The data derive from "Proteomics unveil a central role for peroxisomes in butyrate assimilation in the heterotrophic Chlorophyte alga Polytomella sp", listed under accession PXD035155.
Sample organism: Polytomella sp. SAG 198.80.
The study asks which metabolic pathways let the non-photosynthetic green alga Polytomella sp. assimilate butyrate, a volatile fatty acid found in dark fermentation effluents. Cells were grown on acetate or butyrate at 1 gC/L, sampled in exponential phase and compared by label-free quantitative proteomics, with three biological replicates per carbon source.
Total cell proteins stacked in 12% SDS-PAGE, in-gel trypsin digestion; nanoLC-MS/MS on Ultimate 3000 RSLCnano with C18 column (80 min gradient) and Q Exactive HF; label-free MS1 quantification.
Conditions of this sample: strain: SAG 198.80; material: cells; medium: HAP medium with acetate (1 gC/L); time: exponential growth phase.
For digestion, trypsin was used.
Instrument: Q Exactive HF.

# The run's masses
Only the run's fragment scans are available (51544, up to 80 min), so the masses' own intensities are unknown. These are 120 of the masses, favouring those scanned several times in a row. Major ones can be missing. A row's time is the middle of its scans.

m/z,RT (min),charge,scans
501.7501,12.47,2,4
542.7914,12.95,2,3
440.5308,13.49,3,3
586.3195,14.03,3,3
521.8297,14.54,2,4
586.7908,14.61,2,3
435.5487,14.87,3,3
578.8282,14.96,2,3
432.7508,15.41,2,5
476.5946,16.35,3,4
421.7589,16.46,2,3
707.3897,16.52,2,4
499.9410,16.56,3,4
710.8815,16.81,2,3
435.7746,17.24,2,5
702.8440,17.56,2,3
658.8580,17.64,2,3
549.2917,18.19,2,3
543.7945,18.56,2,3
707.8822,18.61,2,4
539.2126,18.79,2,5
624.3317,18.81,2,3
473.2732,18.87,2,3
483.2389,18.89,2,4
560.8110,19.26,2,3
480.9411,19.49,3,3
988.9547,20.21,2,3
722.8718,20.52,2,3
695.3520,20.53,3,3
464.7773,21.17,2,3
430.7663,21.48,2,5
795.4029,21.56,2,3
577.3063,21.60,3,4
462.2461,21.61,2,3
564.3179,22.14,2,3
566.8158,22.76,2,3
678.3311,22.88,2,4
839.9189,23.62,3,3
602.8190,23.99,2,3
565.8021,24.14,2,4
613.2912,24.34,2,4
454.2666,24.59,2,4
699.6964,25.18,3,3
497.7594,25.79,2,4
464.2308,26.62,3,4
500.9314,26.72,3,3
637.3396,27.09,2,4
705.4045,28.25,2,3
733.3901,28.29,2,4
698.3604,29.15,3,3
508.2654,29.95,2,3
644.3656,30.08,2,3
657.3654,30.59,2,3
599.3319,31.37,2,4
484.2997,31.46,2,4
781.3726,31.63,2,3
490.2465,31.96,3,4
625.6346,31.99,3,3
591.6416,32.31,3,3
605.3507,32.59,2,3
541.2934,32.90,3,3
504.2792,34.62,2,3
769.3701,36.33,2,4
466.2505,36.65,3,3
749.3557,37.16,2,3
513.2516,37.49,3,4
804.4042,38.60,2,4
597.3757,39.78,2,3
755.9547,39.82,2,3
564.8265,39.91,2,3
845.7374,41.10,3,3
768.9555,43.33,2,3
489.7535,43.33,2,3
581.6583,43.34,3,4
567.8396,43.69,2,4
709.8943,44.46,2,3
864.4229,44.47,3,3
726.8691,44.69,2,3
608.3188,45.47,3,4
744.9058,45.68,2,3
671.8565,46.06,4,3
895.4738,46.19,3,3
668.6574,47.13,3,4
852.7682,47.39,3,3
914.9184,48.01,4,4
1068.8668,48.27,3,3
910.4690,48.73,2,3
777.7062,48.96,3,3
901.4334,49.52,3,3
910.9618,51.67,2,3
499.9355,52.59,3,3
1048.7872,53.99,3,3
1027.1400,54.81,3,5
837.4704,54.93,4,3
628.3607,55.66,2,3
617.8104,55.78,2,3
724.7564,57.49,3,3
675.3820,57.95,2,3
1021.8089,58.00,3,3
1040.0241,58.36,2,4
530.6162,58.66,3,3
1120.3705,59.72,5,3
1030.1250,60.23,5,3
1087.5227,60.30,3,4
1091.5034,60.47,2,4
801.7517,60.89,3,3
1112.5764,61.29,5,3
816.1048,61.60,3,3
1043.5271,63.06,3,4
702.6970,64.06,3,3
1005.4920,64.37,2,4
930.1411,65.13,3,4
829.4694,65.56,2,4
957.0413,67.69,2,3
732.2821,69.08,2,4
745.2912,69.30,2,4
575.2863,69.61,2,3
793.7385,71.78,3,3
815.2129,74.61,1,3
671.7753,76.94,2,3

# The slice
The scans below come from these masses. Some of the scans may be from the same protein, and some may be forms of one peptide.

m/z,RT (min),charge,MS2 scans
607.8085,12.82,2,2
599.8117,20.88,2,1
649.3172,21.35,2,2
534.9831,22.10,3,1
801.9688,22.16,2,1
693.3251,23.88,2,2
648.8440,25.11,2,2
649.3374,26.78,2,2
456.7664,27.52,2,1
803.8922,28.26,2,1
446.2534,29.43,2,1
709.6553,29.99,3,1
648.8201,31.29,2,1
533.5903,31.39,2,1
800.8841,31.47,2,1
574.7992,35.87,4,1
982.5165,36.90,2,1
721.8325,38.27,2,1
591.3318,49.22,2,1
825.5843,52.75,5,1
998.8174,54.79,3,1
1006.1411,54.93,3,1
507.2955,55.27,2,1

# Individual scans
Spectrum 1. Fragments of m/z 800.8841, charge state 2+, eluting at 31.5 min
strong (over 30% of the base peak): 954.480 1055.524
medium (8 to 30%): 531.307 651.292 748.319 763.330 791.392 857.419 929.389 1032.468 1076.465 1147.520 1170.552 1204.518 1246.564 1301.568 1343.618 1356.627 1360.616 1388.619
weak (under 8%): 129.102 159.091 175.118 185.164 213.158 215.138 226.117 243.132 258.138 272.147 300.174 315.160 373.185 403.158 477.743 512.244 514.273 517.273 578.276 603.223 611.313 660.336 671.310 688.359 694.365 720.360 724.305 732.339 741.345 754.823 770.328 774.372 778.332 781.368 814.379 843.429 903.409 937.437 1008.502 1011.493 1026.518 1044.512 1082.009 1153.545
Putative peptide: LEWDTPYYPMKR selected as M+2 (99%)
Fragment assignments: 159.091 [imm(W)], 175.118 [y1+], 215.138 [a2+], 243.132 [b2+], 403.158 [int. WDT], 477.743 [y7++], 514.273 [y4-NH3+], 531.307 [y4+], 694.365 [y5+], 857.419 [y6+], 954.480 [y7+], 1055.524 [y8+], 1170.552 [y9+], 1356.627 [y10+]

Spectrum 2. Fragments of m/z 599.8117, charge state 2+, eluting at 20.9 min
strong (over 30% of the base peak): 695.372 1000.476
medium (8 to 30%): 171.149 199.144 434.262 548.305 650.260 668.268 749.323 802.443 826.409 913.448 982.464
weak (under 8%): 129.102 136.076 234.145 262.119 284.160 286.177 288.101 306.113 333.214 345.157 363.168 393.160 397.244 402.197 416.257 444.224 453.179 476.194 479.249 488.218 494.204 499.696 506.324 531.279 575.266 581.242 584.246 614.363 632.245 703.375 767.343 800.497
Putative peptide: VVSSMFNTVSK (99%)
Fragment assignments: 129.102 [y1-H2O+], 171.149 [a2+], 199.144 [b2+], 234.145 [y2+], 262.119 [int. FN], 286.177 [b3+], 288.101 [int. SSM-H2O], 306.113 [int. SSM], 333.214 [y3+], 345.157 [int. FNT-H2O], 363.168 [int. FNT], 393.160 [int. MFN], 402.197 [int. NTVS], 434.262 [y4+], 453.179 [int. SSMF], 494.204 [int. MFNT], 531.279 [y5-NH3+], 548.305 [y5+], 695.372 [y6+], 826.409 [y7+], 913.448 [y8+], 982.464 [y9-H2O+], 1000.476 [y9+]
Looks chimeric with: SPVLVATDVAAR, 2+, precursor 599.84. Ions: 284.160 [b3+], 397.244 [b4+], 703.375 [y7+], 802.443 [y8+]

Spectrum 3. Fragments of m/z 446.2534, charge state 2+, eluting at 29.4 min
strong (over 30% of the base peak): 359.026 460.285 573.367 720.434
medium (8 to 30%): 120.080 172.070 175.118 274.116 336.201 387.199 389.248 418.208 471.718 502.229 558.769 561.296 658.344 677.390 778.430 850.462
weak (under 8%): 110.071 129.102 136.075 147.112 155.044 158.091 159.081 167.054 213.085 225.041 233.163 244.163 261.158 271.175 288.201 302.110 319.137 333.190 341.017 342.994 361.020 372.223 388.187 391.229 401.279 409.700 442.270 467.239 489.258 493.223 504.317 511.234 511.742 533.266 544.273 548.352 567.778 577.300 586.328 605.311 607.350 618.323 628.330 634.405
Putative peptide: GNFLATLR (99%)
Fragment assignments: 120.080 [imm(F)], 155.044 [b2-NH3+], 158.091 [y1-NH3+], 172.070 [b2+], 175.118 [y1+], 233.163 [int. FL-CO], 261.158 [int. FL], 271.175 [y2-NH3+], 288.201 [y2+], 302.110 [b3-NH3+], 319.137 [b3+], 372.223 [y3-NH3+], 389.248 [y3+], 442.270 [y4-H2O+], 460.285 [y4+], 573.367 [y5+], 720.434 [y6+]

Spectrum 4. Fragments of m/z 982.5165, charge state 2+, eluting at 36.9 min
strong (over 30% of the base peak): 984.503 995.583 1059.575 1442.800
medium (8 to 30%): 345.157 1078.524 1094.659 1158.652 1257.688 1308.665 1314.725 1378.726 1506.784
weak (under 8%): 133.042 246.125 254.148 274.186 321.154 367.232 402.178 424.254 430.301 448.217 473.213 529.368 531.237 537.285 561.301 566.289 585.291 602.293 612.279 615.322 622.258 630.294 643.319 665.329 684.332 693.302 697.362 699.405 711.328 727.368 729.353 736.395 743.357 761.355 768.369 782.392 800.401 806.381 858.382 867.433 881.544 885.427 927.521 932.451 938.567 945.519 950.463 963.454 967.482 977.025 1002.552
Putative peptide: IAC[Carbamidomethyl]IGAGYVGGPTM[Oxidation]AVVALK (90%)
Fragment assignments: 133.042 [imm(C(cam))], 345.157 [b3+], 402.178 [int. AC[Carbamidomethyl]IG], 430.301 [y4+], 529.368 [y5+], 615.322 [a7+], 643.319 [b7+], 806.381 [b8+], 881.544 [y9-CH4SO+], 927.521 [y9-H2O+], 938.567 [y10-CH4SO+], 995.583 [y11-CH4SO+], 1002.552 [y10+], 1059.575 [y11+], 1158.652 [y12+], 1314.725 [y14-CH4SO+], 1378.726 [y14+], 1442.800 [y16-CH4SO+], 1506.784 [y16+]

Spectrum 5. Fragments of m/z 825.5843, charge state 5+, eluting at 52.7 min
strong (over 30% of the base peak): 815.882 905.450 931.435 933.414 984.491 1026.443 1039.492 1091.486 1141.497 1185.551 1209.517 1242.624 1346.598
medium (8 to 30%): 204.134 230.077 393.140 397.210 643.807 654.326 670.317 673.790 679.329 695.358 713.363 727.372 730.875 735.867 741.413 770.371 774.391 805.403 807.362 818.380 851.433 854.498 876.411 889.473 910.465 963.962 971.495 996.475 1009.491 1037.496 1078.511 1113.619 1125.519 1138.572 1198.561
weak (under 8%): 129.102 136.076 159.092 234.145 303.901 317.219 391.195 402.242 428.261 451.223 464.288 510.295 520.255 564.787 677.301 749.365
Putative peptide: DNYLDTIKDAHAIC[Carbamidomethyl]VLTEWDEFKHYDYEEIYSK (99%)
Fragment assignments: 129.102 [y1-H2O+], 136.076 [imm(Y)], 159.092 [imm(W)], 230.077 [b2+], 234.145 [y2+], 391.195 [int. NYL], 393.140 [b3+], 397.210 [y3+], 510.295 [y4+], 643.807 [b11++], 670.317 [b12-H2O++], 673.790 [y10++], 679.329 [b12++], 735.867 [b13++], 807.362 [b14-NH3++], 815.882 [b14++], 931.435 [y7+], 933.414 [y14++], 963.962 [b17-NH3++], 1026.443 [y15++], 1078.511 [b9+], 1141.497 [y17++], 1209.517 [y9+], 1346.598 [y10+]

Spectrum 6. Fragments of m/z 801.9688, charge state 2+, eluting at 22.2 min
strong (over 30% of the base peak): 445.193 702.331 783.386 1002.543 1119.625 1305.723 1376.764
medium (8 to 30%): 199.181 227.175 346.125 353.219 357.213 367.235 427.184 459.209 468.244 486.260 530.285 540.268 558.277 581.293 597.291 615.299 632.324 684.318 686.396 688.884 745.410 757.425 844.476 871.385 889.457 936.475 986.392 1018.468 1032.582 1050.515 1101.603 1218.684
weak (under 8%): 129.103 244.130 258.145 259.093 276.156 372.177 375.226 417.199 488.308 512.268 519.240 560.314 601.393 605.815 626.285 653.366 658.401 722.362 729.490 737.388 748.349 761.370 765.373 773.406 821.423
Putative peptide: LIASVSSTDKIIVEK (99%)
Fragment assignments: 129.103 [y1-H2O+], 199.181 [a2+], 227.175 [b2+], 258.145 [y2-H2O+], 276.156 [y2+], 357.213 [y3-H2O+], 367.235 [b4-H2O+], 375.226 [y3+], 488.308 [y4+], 560.314 [y10++], 601.393 [y5+], 653.366 [y12++], 688.884 [y13++], 729.490 [y6+], 1002.543 [b10+], 1032.582 [y9+], 1101.603 [y10-H2O+], 1119.625 [y10+], 1218.684 [y11+], 1305.723 [y12+], 1376.764 [y13+]

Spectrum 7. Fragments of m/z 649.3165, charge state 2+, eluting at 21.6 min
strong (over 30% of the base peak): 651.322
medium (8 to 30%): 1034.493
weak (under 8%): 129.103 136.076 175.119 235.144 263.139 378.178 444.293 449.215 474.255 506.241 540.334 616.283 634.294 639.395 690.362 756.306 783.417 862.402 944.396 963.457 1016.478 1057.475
Putative peptide: YVATGDMDGVIR selected as M+1 (99%)
Fragment assignments: 136.076 [imm(Y)], 175.119 [y1+], 235.144 [a2+], 263.139 [b2+], 444.293 [y4+], 690.362 [y6+], 862.402 [y8+], 963.457 [y9+], 1016.478 [y10-H2O+], 1034.493 [y10+]

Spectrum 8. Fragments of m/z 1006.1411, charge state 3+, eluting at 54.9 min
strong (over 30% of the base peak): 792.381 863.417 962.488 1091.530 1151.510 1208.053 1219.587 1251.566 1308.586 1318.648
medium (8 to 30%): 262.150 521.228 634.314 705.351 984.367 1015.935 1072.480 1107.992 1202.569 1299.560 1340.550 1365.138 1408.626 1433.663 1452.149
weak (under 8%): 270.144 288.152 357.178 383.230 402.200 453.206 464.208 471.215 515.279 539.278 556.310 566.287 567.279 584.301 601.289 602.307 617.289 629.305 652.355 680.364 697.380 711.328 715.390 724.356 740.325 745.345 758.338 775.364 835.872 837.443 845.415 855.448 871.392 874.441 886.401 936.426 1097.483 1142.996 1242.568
Putative peptide: ISSINSISALC[Carbamidomethyl]EASGADVQEVASAIGSDSR, carrying a sodium ion in place of a proton (+21.982 Da) at an undetermined site (90%)
Fragment assignments: 262.150 [y2+], 270.144 [b3-H2O+], 288.152 [b3+], 357.178 [int. VQE], 383.230 [b4-H2O+], 464.208 [y4+], 515.279 [b5+], 521.228 [y5+], 584.301 [b6-H2O+], 601.289 [y12-H2O++], 602.307 [b6+], 617.289 [y6-NH3+], 634.314 [y6+], 697.380 [b7-H2O+], 705.351 [y7+], 715.390 [b7+], 775.364 [y8-NH3+], 792.381 [y8+], 835.872 [y17++], 845.415 [y9-H2O+], 855.448 [b9-H2O+], 863.417 [y9+], 871.392 [y18++], 962.488 [y10+], 1015.935 [y20++], 1072.480 [y21++], 1091.530 [y11+], 1107.992 [y22++], 1142.996 [y23-NH3++], 1151.510 [y23++], 1202.569 [y12-NH3+], 1208.053 [y24++], 1219.587 [y12+], 1242.568 [y25-H2O++], 1251.566 [y25++], 1308.586 [y26++], 1318.648 [y13+], 1365.138 [y27++], 1408.626 [y28++], 1452.149 [y29++]

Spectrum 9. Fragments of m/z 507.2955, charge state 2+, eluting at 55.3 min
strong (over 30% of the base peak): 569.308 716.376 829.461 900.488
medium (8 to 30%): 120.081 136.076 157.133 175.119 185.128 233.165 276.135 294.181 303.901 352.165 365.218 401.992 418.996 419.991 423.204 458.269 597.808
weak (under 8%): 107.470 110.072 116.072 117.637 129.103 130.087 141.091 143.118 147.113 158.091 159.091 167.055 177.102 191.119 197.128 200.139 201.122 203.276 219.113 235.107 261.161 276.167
Putative peptide: IAIFGFAFK (99%)
Fragment assignments: 120.081 [imm(F)], 129.103 [y1-H2O+], 130.087 [y1-NH3+], 147.113 [y1+], 157.133 [a2+], 185.128 [b2+], 191.119 [int. FA-CO], 219.113 [int. FA], 233.165 [int. IF-CO], 261.161 [int. IF], 276.135 [int. GFA], 294.181 [y2+], 352.165 [int. FGF], 365.218 [y3+], 423.204 [int. FGFA], 569.308 [y5+], 716.376 [y6+], 829.461 [y7+]

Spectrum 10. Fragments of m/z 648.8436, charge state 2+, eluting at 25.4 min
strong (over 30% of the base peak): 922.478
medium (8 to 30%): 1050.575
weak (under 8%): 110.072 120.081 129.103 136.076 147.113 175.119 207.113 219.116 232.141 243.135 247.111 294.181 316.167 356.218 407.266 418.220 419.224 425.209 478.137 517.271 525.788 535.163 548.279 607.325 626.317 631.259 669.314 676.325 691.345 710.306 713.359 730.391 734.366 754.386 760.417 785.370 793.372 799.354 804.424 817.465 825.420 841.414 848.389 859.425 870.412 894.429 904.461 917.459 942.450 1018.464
Putative peptide: M[Oxidation]VKPAFIFDGR (99%)
Fragment assignments: 120.081 [imm(F)], 175.119 [y1+], 219.116 [a2+], 232.141 [y2+], 247.111 [b2+], 316.167 [int. PAF], 525.788 [y9++], 607.325 [y5+], 691.345 [int. PAFIFD], 754.386 [y6+], 825.420 [y7+], 904.461 [y8-H2O+], 922.478 [y8+], 1050.575 [y9+]

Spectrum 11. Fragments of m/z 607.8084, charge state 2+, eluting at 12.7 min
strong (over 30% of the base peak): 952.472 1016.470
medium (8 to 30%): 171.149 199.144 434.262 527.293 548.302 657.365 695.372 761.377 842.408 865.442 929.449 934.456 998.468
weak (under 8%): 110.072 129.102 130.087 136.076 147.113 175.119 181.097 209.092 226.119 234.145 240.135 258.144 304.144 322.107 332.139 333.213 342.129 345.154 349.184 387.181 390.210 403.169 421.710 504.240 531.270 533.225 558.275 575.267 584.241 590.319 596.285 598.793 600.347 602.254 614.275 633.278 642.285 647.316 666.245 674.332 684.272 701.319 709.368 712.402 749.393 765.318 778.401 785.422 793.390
Compared with scan 2, the neutral mass is about 15.99 Da heavier. Shared peaks include that scan's b2+, y2+, y3+, y4+, y5+ and y6+. Shifted by that mass: that scan's y7+ to 842.408, y8+ to 929.449, y9+ to 1016.470.
Putative peptide: VVSSM[Oxidation]FNTVSK (99%)
Fragment assignments: 129.102 [y1-H2O+], 130.087 [y1-NH3+], 147.113 [y1+], 171.149 [a2+], 199.144 [b2+], 234.145 [y2+], 322.107 [int. SSM[Oxidation]], 333.213 [y3+], 421.710 [y7++], 434.262 [y4+], 548.302 [y5+], 558.275 [y10++], 695.372 [y6+], 842.408 [y7+], 865.442 [y8-CH4SO+], 929.449 [y8+], 952.472 [y9-CH4SO+], 998.468 [y9-H2O+], 1016.470 [y9+]

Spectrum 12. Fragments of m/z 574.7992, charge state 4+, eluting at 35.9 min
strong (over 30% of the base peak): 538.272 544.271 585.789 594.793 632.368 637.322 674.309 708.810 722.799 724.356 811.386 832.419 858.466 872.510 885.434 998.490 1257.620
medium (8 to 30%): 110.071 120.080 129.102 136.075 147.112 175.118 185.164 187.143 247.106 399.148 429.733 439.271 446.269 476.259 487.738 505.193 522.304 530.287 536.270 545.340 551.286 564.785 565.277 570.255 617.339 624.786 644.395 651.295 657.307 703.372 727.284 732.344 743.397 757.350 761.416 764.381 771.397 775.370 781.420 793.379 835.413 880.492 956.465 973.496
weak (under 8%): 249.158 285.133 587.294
Putative peptide: TLAGHGHWINTLALSSDYALR (90%)
Fragment assignments: 110.071 [imm(H)], 136.075 [imm(Y)], 175.118 [y1+], 187.143 [a2+], 522.304 [y4+], 544.271 [b10++], 585.789 [b11-H2O++], 594.793 [b11++], 637.322 [y5+], 724.356 [y6+], 743.397 [b14++], 793.379 [y7-H2O+], 811.386 [y7+], 973.496 [b9+]

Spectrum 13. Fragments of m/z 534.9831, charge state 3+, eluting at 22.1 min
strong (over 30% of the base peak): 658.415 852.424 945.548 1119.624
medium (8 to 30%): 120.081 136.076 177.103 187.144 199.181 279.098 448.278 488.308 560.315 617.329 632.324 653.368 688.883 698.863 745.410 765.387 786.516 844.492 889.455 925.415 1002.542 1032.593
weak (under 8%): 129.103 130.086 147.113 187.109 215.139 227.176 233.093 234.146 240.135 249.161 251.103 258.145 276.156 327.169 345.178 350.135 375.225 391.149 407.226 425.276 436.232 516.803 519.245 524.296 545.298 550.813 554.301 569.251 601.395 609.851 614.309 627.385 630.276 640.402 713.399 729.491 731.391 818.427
Same neutral mass as scan 6, at another charge and at about the same time. Shared peaks include that scan's y4+, y5+, y6+, y9+, y10+, y10++, y12++ and y13++.
Putative peptide: LIASVSSTDKIIVEK (99%)
Fragment assignments: 129.103 [y1-H2O+], 130.086 [y1-NH3+], 147.113 [y1+], 187.109 [int. SV], 199.181 [a2+], 227.176 [b2+], 258.145 [y2-H2O+], 276.156 [y2+], 327.169 [int. TDK-H2O], 345.178 [int. TDK], 375.225 [y3+], 391.149 [int. SSTD], 488.308 [y4+], 516.803 [y9++], 560.315 [y10++], 601.395 [y5+], 609.851 [y11++], 653.368 [y12++], 688.883 [y13++], 729.491 [y6+], 945.548 [y8+], 1002.542 [b10+], 1032.593 [y9+], 1119.624 [y10+]

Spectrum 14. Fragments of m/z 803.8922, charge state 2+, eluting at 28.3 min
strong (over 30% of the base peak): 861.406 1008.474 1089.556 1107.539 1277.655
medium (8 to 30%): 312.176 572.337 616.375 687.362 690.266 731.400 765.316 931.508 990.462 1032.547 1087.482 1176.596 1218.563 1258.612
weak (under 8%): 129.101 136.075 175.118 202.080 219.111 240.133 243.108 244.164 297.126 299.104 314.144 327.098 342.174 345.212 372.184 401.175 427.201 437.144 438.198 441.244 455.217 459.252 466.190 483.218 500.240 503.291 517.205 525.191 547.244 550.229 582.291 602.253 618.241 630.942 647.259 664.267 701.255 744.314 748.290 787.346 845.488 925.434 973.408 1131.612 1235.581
Putative peptide: VSANQVFC[Propionamide]DINTPK (90%)
Fragment assignments: 129.101 [y1-H2O+], 240.133 [b3-H2O+], 243.108 [int. NQ], 244.164 [y2+], 314.144 [int. ANQ], 342.174 [int. NQV], 345.212 [y3+], 372.184 [b4+], 401.175 [int. SANQ], 437.144 [int. FC[Propionamide]D], 441.244 [y4-H2O+], 459.252 [y4+], 483.218 [b5-NH3+], 500.240 [b5+], 517.205 [int. C[Propionamide]DIN], 550.229 [int. FC[Propionamide]DI], 572.337 [y5+], 582.291 [b6-NH3+], 687.362 [y6+], 861.406 [y7+], 990.462 [y8-H2O+], 1008.474 [y8+], 1107.539 [y9+], 1218.563 [y10-NH3+]

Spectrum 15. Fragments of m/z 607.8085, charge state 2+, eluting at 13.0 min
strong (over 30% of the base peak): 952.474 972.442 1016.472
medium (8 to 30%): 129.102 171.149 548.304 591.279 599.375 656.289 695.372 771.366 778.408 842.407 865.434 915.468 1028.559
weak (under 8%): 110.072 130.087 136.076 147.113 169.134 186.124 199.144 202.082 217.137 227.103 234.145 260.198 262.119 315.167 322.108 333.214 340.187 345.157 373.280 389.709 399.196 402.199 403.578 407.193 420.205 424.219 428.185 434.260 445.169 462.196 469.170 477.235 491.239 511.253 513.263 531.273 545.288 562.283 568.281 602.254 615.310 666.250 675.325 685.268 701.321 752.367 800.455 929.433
Same precursor as scan 11 and at about the same time. The peaks in common include scan 11's y2+, y3+, y4+, y5+, y6+, y7+, y8+ and y9+.
Putative peptide: VVSSM[Oxidation]FNTVSK (99%)
Fragment assignments: 129.102 [y1-H2O+], 130.087 [y1-NH3+], 147.113 [y1+], 171.149 [a2+], 199.144 [b2+], 234.145 [y2+], 315.167 [int. NTV], 322.108 [int. SSM[Oxidation]], 333.214 [y3+], 402.199 [int. NTVS], 434.260 [y4+], 531.273 [y5-NH3+], 548.304 [y5+], 695.372 [y6+], 778.408 [y7-CH4SO+], 842.407 [y7+], 929.433 [y8+], 952.474 [y9-CH4SO+], 1016.472 [y9+]

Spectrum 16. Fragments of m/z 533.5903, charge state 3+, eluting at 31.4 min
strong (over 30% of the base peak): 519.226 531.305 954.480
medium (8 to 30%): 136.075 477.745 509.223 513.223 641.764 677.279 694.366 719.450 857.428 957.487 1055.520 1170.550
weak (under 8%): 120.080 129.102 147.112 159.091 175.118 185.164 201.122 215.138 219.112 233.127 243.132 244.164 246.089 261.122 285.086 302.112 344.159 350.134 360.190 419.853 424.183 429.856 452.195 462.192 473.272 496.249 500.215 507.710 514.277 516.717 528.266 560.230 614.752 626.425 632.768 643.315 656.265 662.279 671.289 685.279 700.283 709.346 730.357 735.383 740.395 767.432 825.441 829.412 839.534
Putative peptide: LEWDTPYYPMKR (99%)
Fragment assignments: 136.075 [imm(Y)], 159.091 [imm(W)], 175.118 [y1+], 215.138 [a2+], 233.127 [int. PY-CO], 243.132 [b2+], 261.122 [int. PY], 302.112 [int. WD], 424.183 [int. PYY], 477.745 [y7++], 514.277 [y4-NH3+], 528.266 [y8++], 531.305 [y4+], 694.366 [y5+], 857.428 [y6+], 954.480 [y7+], 1055.520 [y8+], 1170.550 [y9+]

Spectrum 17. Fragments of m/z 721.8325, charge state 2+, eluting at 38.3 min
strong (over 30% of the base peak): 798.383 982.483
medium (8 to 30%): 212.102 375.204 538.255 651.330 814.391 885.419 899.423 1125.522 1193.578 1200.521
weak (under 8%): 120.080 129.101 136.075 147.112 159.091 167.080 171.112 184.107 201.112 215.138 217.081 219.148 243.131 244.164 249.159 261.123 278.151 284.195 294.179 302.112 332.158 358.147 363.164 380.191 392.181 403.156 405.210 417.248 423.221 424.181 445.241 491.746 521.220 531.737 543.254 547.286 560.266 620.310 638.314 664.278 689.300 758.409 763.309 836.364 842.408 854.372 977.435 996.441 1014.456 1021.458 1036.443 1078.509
Compared with scan 16, the neutral mass is about 156.10 Da lighter. Shared peaks include that scan's b2+. Shifted by that mass: that scan's y4+ to 375.204 (y3+ here), y7+ to 798.383 (y6+ here), y8+ to 899.423 (y7+ here), y9+ to 1014.456 (y8+ here).
Putative peptide: LEWDTPYYPMK (99%)
Fragment assignments: 129.101 [y1-H2O+], 136.075 [imm(Y)], 147.112 [y1+], 159.091 [imm(W)], 215.138 [a2+], 243.131 [b2+], 261.123 [y2-NH3+], 278.151 [y2+], 375.204 [y3+], 403.156 [int. WDT], 424.181 [int. PYY], 798.383 [y6+], 899.423 [y7+], 996.441 [y8-H2O+], 1014.456 [y8+], 1200.521 [y9+]
Looks chimeric with: FVPNPAYIDEFK, 2+, precursor 720.36. Ions: 294.179 [y2+], 423.221 [y3+], 651.330 [y5+], 814.391 [y6+], 982.483 [y8+], 1193.578 [y10+]

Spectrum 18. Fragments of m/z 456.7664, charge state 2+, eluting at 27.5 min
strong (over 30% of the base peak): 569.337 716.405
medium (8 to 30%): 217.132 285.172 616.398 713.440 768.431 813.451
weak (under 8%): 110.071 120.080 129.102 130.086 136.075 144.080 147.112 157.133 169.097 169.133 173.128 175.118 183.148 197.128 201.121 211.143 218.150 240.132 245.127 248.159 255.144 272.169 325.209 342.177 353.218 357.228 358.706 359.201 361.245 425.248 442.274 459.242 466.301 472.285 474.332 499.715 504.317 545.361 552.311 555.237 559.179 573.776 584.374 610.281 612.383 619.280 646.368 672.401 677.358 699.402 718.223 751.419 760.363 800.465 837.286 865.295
Putative peptide: VPFPLSPR (99%)
Fragment assignments: 120.080 [imm(F)], 169.133 [a2+], 173.128 [int. LS-CO], 175.118 [y1+], 183.148 [int. PL-CO], 197.128 [b2+], 201.121 [int. LS], 211.143 [int. PL], 217.132 [int. PF-CO], 245.127 [int. PF], 255.144 [y2-NH3+], 272.169 [y2+], 285.172 [y5++], 342.177 [y3-NH3+], 358.706 [y6++], 359.201 [y3+], 472.285 [y4+], 552.311 [y5-NH3+], 569.337 [y5+], 716.405 [y6+], 813.451 [y7+]

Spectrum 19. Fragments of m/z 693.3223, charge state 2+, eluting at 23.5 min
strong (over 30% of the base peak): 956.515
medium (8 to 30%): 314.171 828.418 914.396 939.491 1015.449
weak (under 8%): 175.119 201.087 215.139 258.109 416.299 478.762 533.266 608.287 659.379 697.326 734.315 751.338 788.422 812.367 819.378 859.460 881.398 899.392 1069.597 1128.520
Putative peptide: AADLTYW[Dioxidation]ESAAR (90%)
Fragment assignments: 175.119 [y1+], 258.109 [b3+], 533.266 [y5+], 734.315 [y6-NH3+], 751.338 [y6+], 914.396 [y7+], 1015.449 [y8+], 1128.520 [y9+]

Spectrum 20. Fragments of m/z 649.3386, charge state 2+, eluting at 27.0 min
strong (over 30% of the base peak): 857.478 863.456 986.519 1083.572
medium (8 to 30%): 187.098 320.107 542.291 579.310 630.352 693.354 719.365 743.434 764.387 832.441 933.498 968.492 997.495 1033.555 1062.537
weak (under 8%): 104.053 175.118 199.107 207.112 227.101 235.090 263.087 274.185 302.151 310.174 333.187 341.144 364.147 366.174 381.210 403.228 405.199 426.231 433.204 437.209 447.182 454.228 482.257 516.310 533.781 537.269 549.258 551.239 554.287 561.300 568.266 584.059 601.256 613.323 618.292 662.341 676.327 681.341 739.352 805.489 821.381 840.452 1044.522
Putative peptide: DVPENLNIEVR (99%)
Fragment assignments: 175.118 [y1+], 199.107 [int. PE-CO], 227.101 [int. PE], 274.185 [y2+], 341.144 [int. PEN], 403.228 [y3+], 454.228 [int. PENL], 516.310 [y4+], 533.781 [y9-NH3++], 542.291 [y9++], 568.266 [int. PENLN], 613.323 [y5-NH3+], 630.352 [y5+], 743.434 [y6+], 840.452 [y7-NH3+], 857.478 [y7+], 986.519 [y8+], 1083.572 [y9+]

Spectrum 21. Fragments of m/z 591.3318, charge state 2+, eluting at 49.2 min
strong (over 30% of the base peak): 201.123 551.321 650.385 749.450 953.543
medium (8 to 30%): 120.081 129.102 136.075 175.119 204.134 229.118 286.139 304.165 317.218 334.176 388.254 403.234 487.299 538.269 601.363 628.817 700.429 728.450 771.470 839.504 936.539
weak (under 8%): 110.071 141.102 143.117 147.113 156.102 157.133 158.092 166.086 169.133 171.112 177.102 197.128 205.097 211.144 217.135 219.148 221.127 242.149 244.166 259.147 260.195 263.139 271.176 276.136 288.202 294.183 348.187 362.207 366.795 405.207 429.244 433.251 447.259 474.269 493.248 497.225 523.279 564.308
Putative peptide: DIGFVVYALGK (99%)
Fragment assignments: 120.081 [imm(F)], 129.102 [y1-H2O+], 136.075 [imm(Y)], 143.117 [int. IG-CO], 147.113 [y1+], 171.112 [int. IG], 177.102 [int. GF-CO], 201.123 [a2+], 204.134 [y2+], 205.097 [int. GF], 229.118 [b2+], 242.149 [int. ALG], 263.139 [int. VY], 286.139 [b3+], 304.165 [int. GFV], 317.218 [y3+], 334.176 [int. VYA], 362.207 [int. VVY], 388.254 [y4+], 403.234 [int. GFVV], 447.259 [int. VYAL], 551.321 [y5+], 650.385 [y6+], 749.450 [y7+], 953.543 [y9+]

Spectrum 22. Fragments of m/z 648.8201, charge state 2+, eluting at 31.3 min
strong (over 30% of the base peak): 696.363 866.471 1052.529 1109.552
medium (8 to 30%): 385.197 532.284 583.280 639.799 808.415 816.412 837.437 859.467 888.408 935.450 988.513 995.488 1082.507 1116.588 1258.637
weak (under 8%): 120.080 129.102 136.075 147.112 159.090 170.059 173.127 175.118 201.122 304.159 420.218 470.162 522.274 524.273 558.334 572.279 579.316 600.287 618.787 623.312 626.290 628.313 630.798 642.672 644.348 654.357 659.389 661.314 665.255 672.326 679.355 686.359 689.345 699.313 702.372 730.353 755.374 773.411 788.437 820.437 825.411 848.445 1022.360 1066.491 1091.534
Putative peptide: WGGEGLLYSASR selected as M+1 (99%)
Fragment assignments: 136.075 [imm(Y)], 159.090 [imm(W)], 175.118 [y1+], 420.218 [y4+], 583.280 [y5+], 696.363 [y6+], 866.471 [y8+], 1052.529 [y10+], 1091.534 [y11-H2O+], 1109.552 [y11+]

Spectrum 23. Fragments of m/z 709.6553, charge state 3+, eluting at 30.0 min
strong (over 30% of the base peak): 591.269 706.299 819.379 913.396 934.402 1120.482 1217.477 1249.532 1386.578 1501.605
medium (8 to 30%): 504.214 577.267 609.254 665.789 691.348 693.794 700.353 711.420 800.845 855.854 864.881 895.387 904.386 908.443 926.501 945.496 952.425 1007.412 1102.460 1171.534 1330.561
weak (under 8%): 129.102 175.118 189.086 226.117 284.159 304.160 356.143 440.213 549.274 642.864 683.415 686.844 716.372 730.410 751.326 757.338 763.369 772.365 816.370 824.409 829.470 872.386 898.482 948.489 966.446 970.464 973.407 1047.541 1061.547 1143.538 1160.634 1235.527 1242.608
Putative peptide: TSLPQVDHEWDLDSAEER (99%)
Fragment assignments: 175.118 [y1+], 189.086 [b2+], 226.117 [int. PQ], 284.159 [b3-H2O+], 304.160 [y2+], 440.213 [int. PQVD], 577.267 [int. PQVDH], 591.269 [y5+], 693.794 [y11++], 706.299 [y6+], 800.845 [y13++], 819.379 [y7+], 855.854 [y14-H2O++], 864.881 [y14++], 904.386 [y15-H2O++], 913.396 [y15++], 934.402 [y8+], 1102.460 [y9-H2O+], 1120.482 [y9+], 1249.532 [y10+], 1386.578 [y11+], 1501.605 [y12+]

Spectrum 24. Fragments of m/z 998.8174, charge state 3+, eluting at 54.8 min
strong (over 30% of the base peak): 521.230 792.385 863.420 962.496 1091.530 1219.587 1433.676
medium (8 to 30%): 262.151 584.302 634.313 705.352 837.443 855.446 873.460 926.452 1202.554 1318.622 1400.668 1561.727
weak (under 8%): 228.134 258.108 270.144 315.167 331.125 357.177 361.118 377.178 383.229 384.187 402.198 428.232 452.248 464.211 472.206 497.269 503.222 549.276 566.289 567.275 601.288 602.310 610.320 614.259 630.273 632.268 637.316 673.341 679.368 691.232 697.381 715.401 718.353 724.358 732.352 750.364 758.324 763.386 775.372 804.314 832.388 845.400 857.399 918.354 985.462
Relative to scan 8, the neutral mass is about 21.97 Da lighter. Shared peaks include that scan's y5+, y6+, y7+, y8+, y9+, y10+, y11+ and y12+.
Putative peptide: ISSINSISALC[Carbamidomethyl]EASGADVQEVASAIGSDSR (99%)
Fragment assignments: 228.134 [int. IN], 258.108 [int. QE], 262.151 [y2+], 270.144 [b3-H2O+], 315.167 [int. SIN], 331.125 [int. SGAD], 357.177 [int. VQE], 361.118 [int. C[Carbamidomethyl]EA], 377.178 [y3+], 383.229 [b4-H2O+], 402.198 [int. SSIN], 464.211 [y4+], 472.206 [int. DVQE], 497.269 [b5-H2O+], 503.222 [y5-H2O+], 521.230 [y5+], 584.302 [b6-H2O+], 601.288 [y12-H2O++], 602.310 [b6+], 634.313 [y6+], 697.381 [b7-H2O+], 705.352 [y7+], 715.401 [b7+], 792.385 [y8+], 845.400 [y9-H2O+], 855.446 [b9-H2O+], 863.420 [y9+], 873.460 [b9+], 962.496 [y10+], 1091.530 [y11+], 1202.554 [y12-NH3+], 1219.587 [y12+], 1433.676 [b14+], 1561.727 [b16+]

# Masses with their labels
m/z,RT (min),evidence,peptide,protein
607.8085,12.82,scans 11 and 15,VVSSM[Oxidation]FNTVSK,UDP-glucose 6-dehydrogenase (A0A7S0YIZ8)
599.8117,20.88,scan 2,VVSSMFNTVSK,UDP-glucose 6-dehydrogenase (A0A7S0YIZ8)
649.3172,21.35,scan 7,YVATGDMDGVIR selected as M+1,NLE domain-containing protein (A0A7S0YIW1)
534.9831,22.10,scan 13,LIASVSSTDKIIVEK,UDP-glucose 6-dehydrogenase (A0A7S0YIZ8)
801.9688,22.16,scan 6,LIASVSSTDKIIVEK,UDP-glucose 6-dehydrogenase (A0A7S0YIZ8)
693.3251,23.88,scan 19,AADLTYW[Dioxidation]ESAAR,UDP-glucose 6-dehydrogenase (A0A7S0YIZ8)
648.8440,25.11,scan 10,M[Oxidation]VKPAFIFDGR,UDP-glucose 6-dehydrogenase (A0A7S0YIZ8)
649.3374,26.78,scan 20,DVPENLNIEVR,UDP-glucose 6-dehydrogenase (A0A7S0YIZ8)
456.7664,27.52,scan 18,VPFPLSPR,ER membrane protein complex subunit 3 (A0A7S0UTB4)
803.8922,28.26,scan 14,VSANQVFC[Propionamide]DINTPK,UDP-glucose 6-dehydrogenase (A0A7S0YIZ8)
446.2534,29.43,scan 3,GNFLATLR,NLE domain-containing protein (A0A7S0YIW1)
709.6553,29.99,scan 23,TSLPQVDHEWDLDSAEER,ER membrane protein complex subunit 3 (A0A7S0UTB4)
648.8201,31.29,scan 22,WGGEGLLYSASR selected as M+1,NLE domain-containing protein (A0A7S0YIW1)
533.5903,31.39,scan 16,LEWDTPYYPMKR,UDP-glucose 6-dehydrogenase (A0A7S0YIZ8)
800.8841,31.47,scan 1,LEWDTPYYPMKR selected as M+2,UDP-glucose 6-dehydrogenase (A0A7S0YIZ8)
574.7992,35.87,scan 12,TLAGHGHWINTLALSSDYALR,NLE domain-containing protein (A0A7S0YIW1)
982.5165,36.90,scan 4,IAC[Carbamidomethyl]IGAGYVGGPTM[Oxidation]AVVALK,UDP-glucose 6-dehydrogenase (A0A7S0YIZ8)
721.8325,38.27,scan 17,LEWDTPYYPMK,UDP-glucose 6-dehydrogenase (A0A7S0YIZ8)
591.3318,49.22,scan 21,DIGFVVYALGK,UDP-glucose 6-dehydrogenase (A0A7S0YIZ8)
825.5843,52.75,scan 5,DNYLDTIKDAHAIC[Carbamidomethyl]VLTEWDEFKHYDYEEIYSK,UDP-glucose 6-dehydrogenase (A0A7S0YIZ8)
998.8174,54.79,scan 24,ISSINSISALC[Carbamidomethyl]EASGADVQEVASAIGSDSR,UDP-glucose 6-dehydrogenase (A0A7S0YIZ8)
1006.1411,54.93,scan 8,"ISSINSISALC[Carbamidomethyl]EASGADVQEVASAIGSDSR plus a sodium ion in place of a proton (+21.982 Da), site not determined",UDP-glucose 6-dehydrogenase (A0A7S0YIZ8)
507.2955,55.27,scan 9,IAIFGFAFK,UDP-glucose 6-dehydrogenase (A0A7S0YIZ8)

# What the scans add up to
- Scans 1, 2, 4, 5, 6, 8, 9, 10, 11, 13, 14, 15, 16, 17, 19, 20, 21 and 24: 13 peptides of UDP-glucose 6-dehydrogenase (PPAR00522_LOCUS13861, A0A7S0YIZ8, Polytomella parva). These scans cover residues 3-22, 99-125, 228-257, 315-325, 328-336, 368-448 and 458-468 of its 475 residues.
- Scans 3, 7, 12 and 22: 4 peptides of NLE domain-containing protein (PPAR00522_LOCUS13612, A0A7S0YIW1, Polytomella parva). These scans cover residues 218-229, 301-312, 329-349 and 445-452 of its 504 residues.
- Scans 18 and 23: 2 peptides of ER membrane protein complex subunit 3 (PPAR00522_LOCUS2572, A0A7S0UTB4, Polytomella parva). These scans cover residues 143-150 and 226-243 of its 251 residues.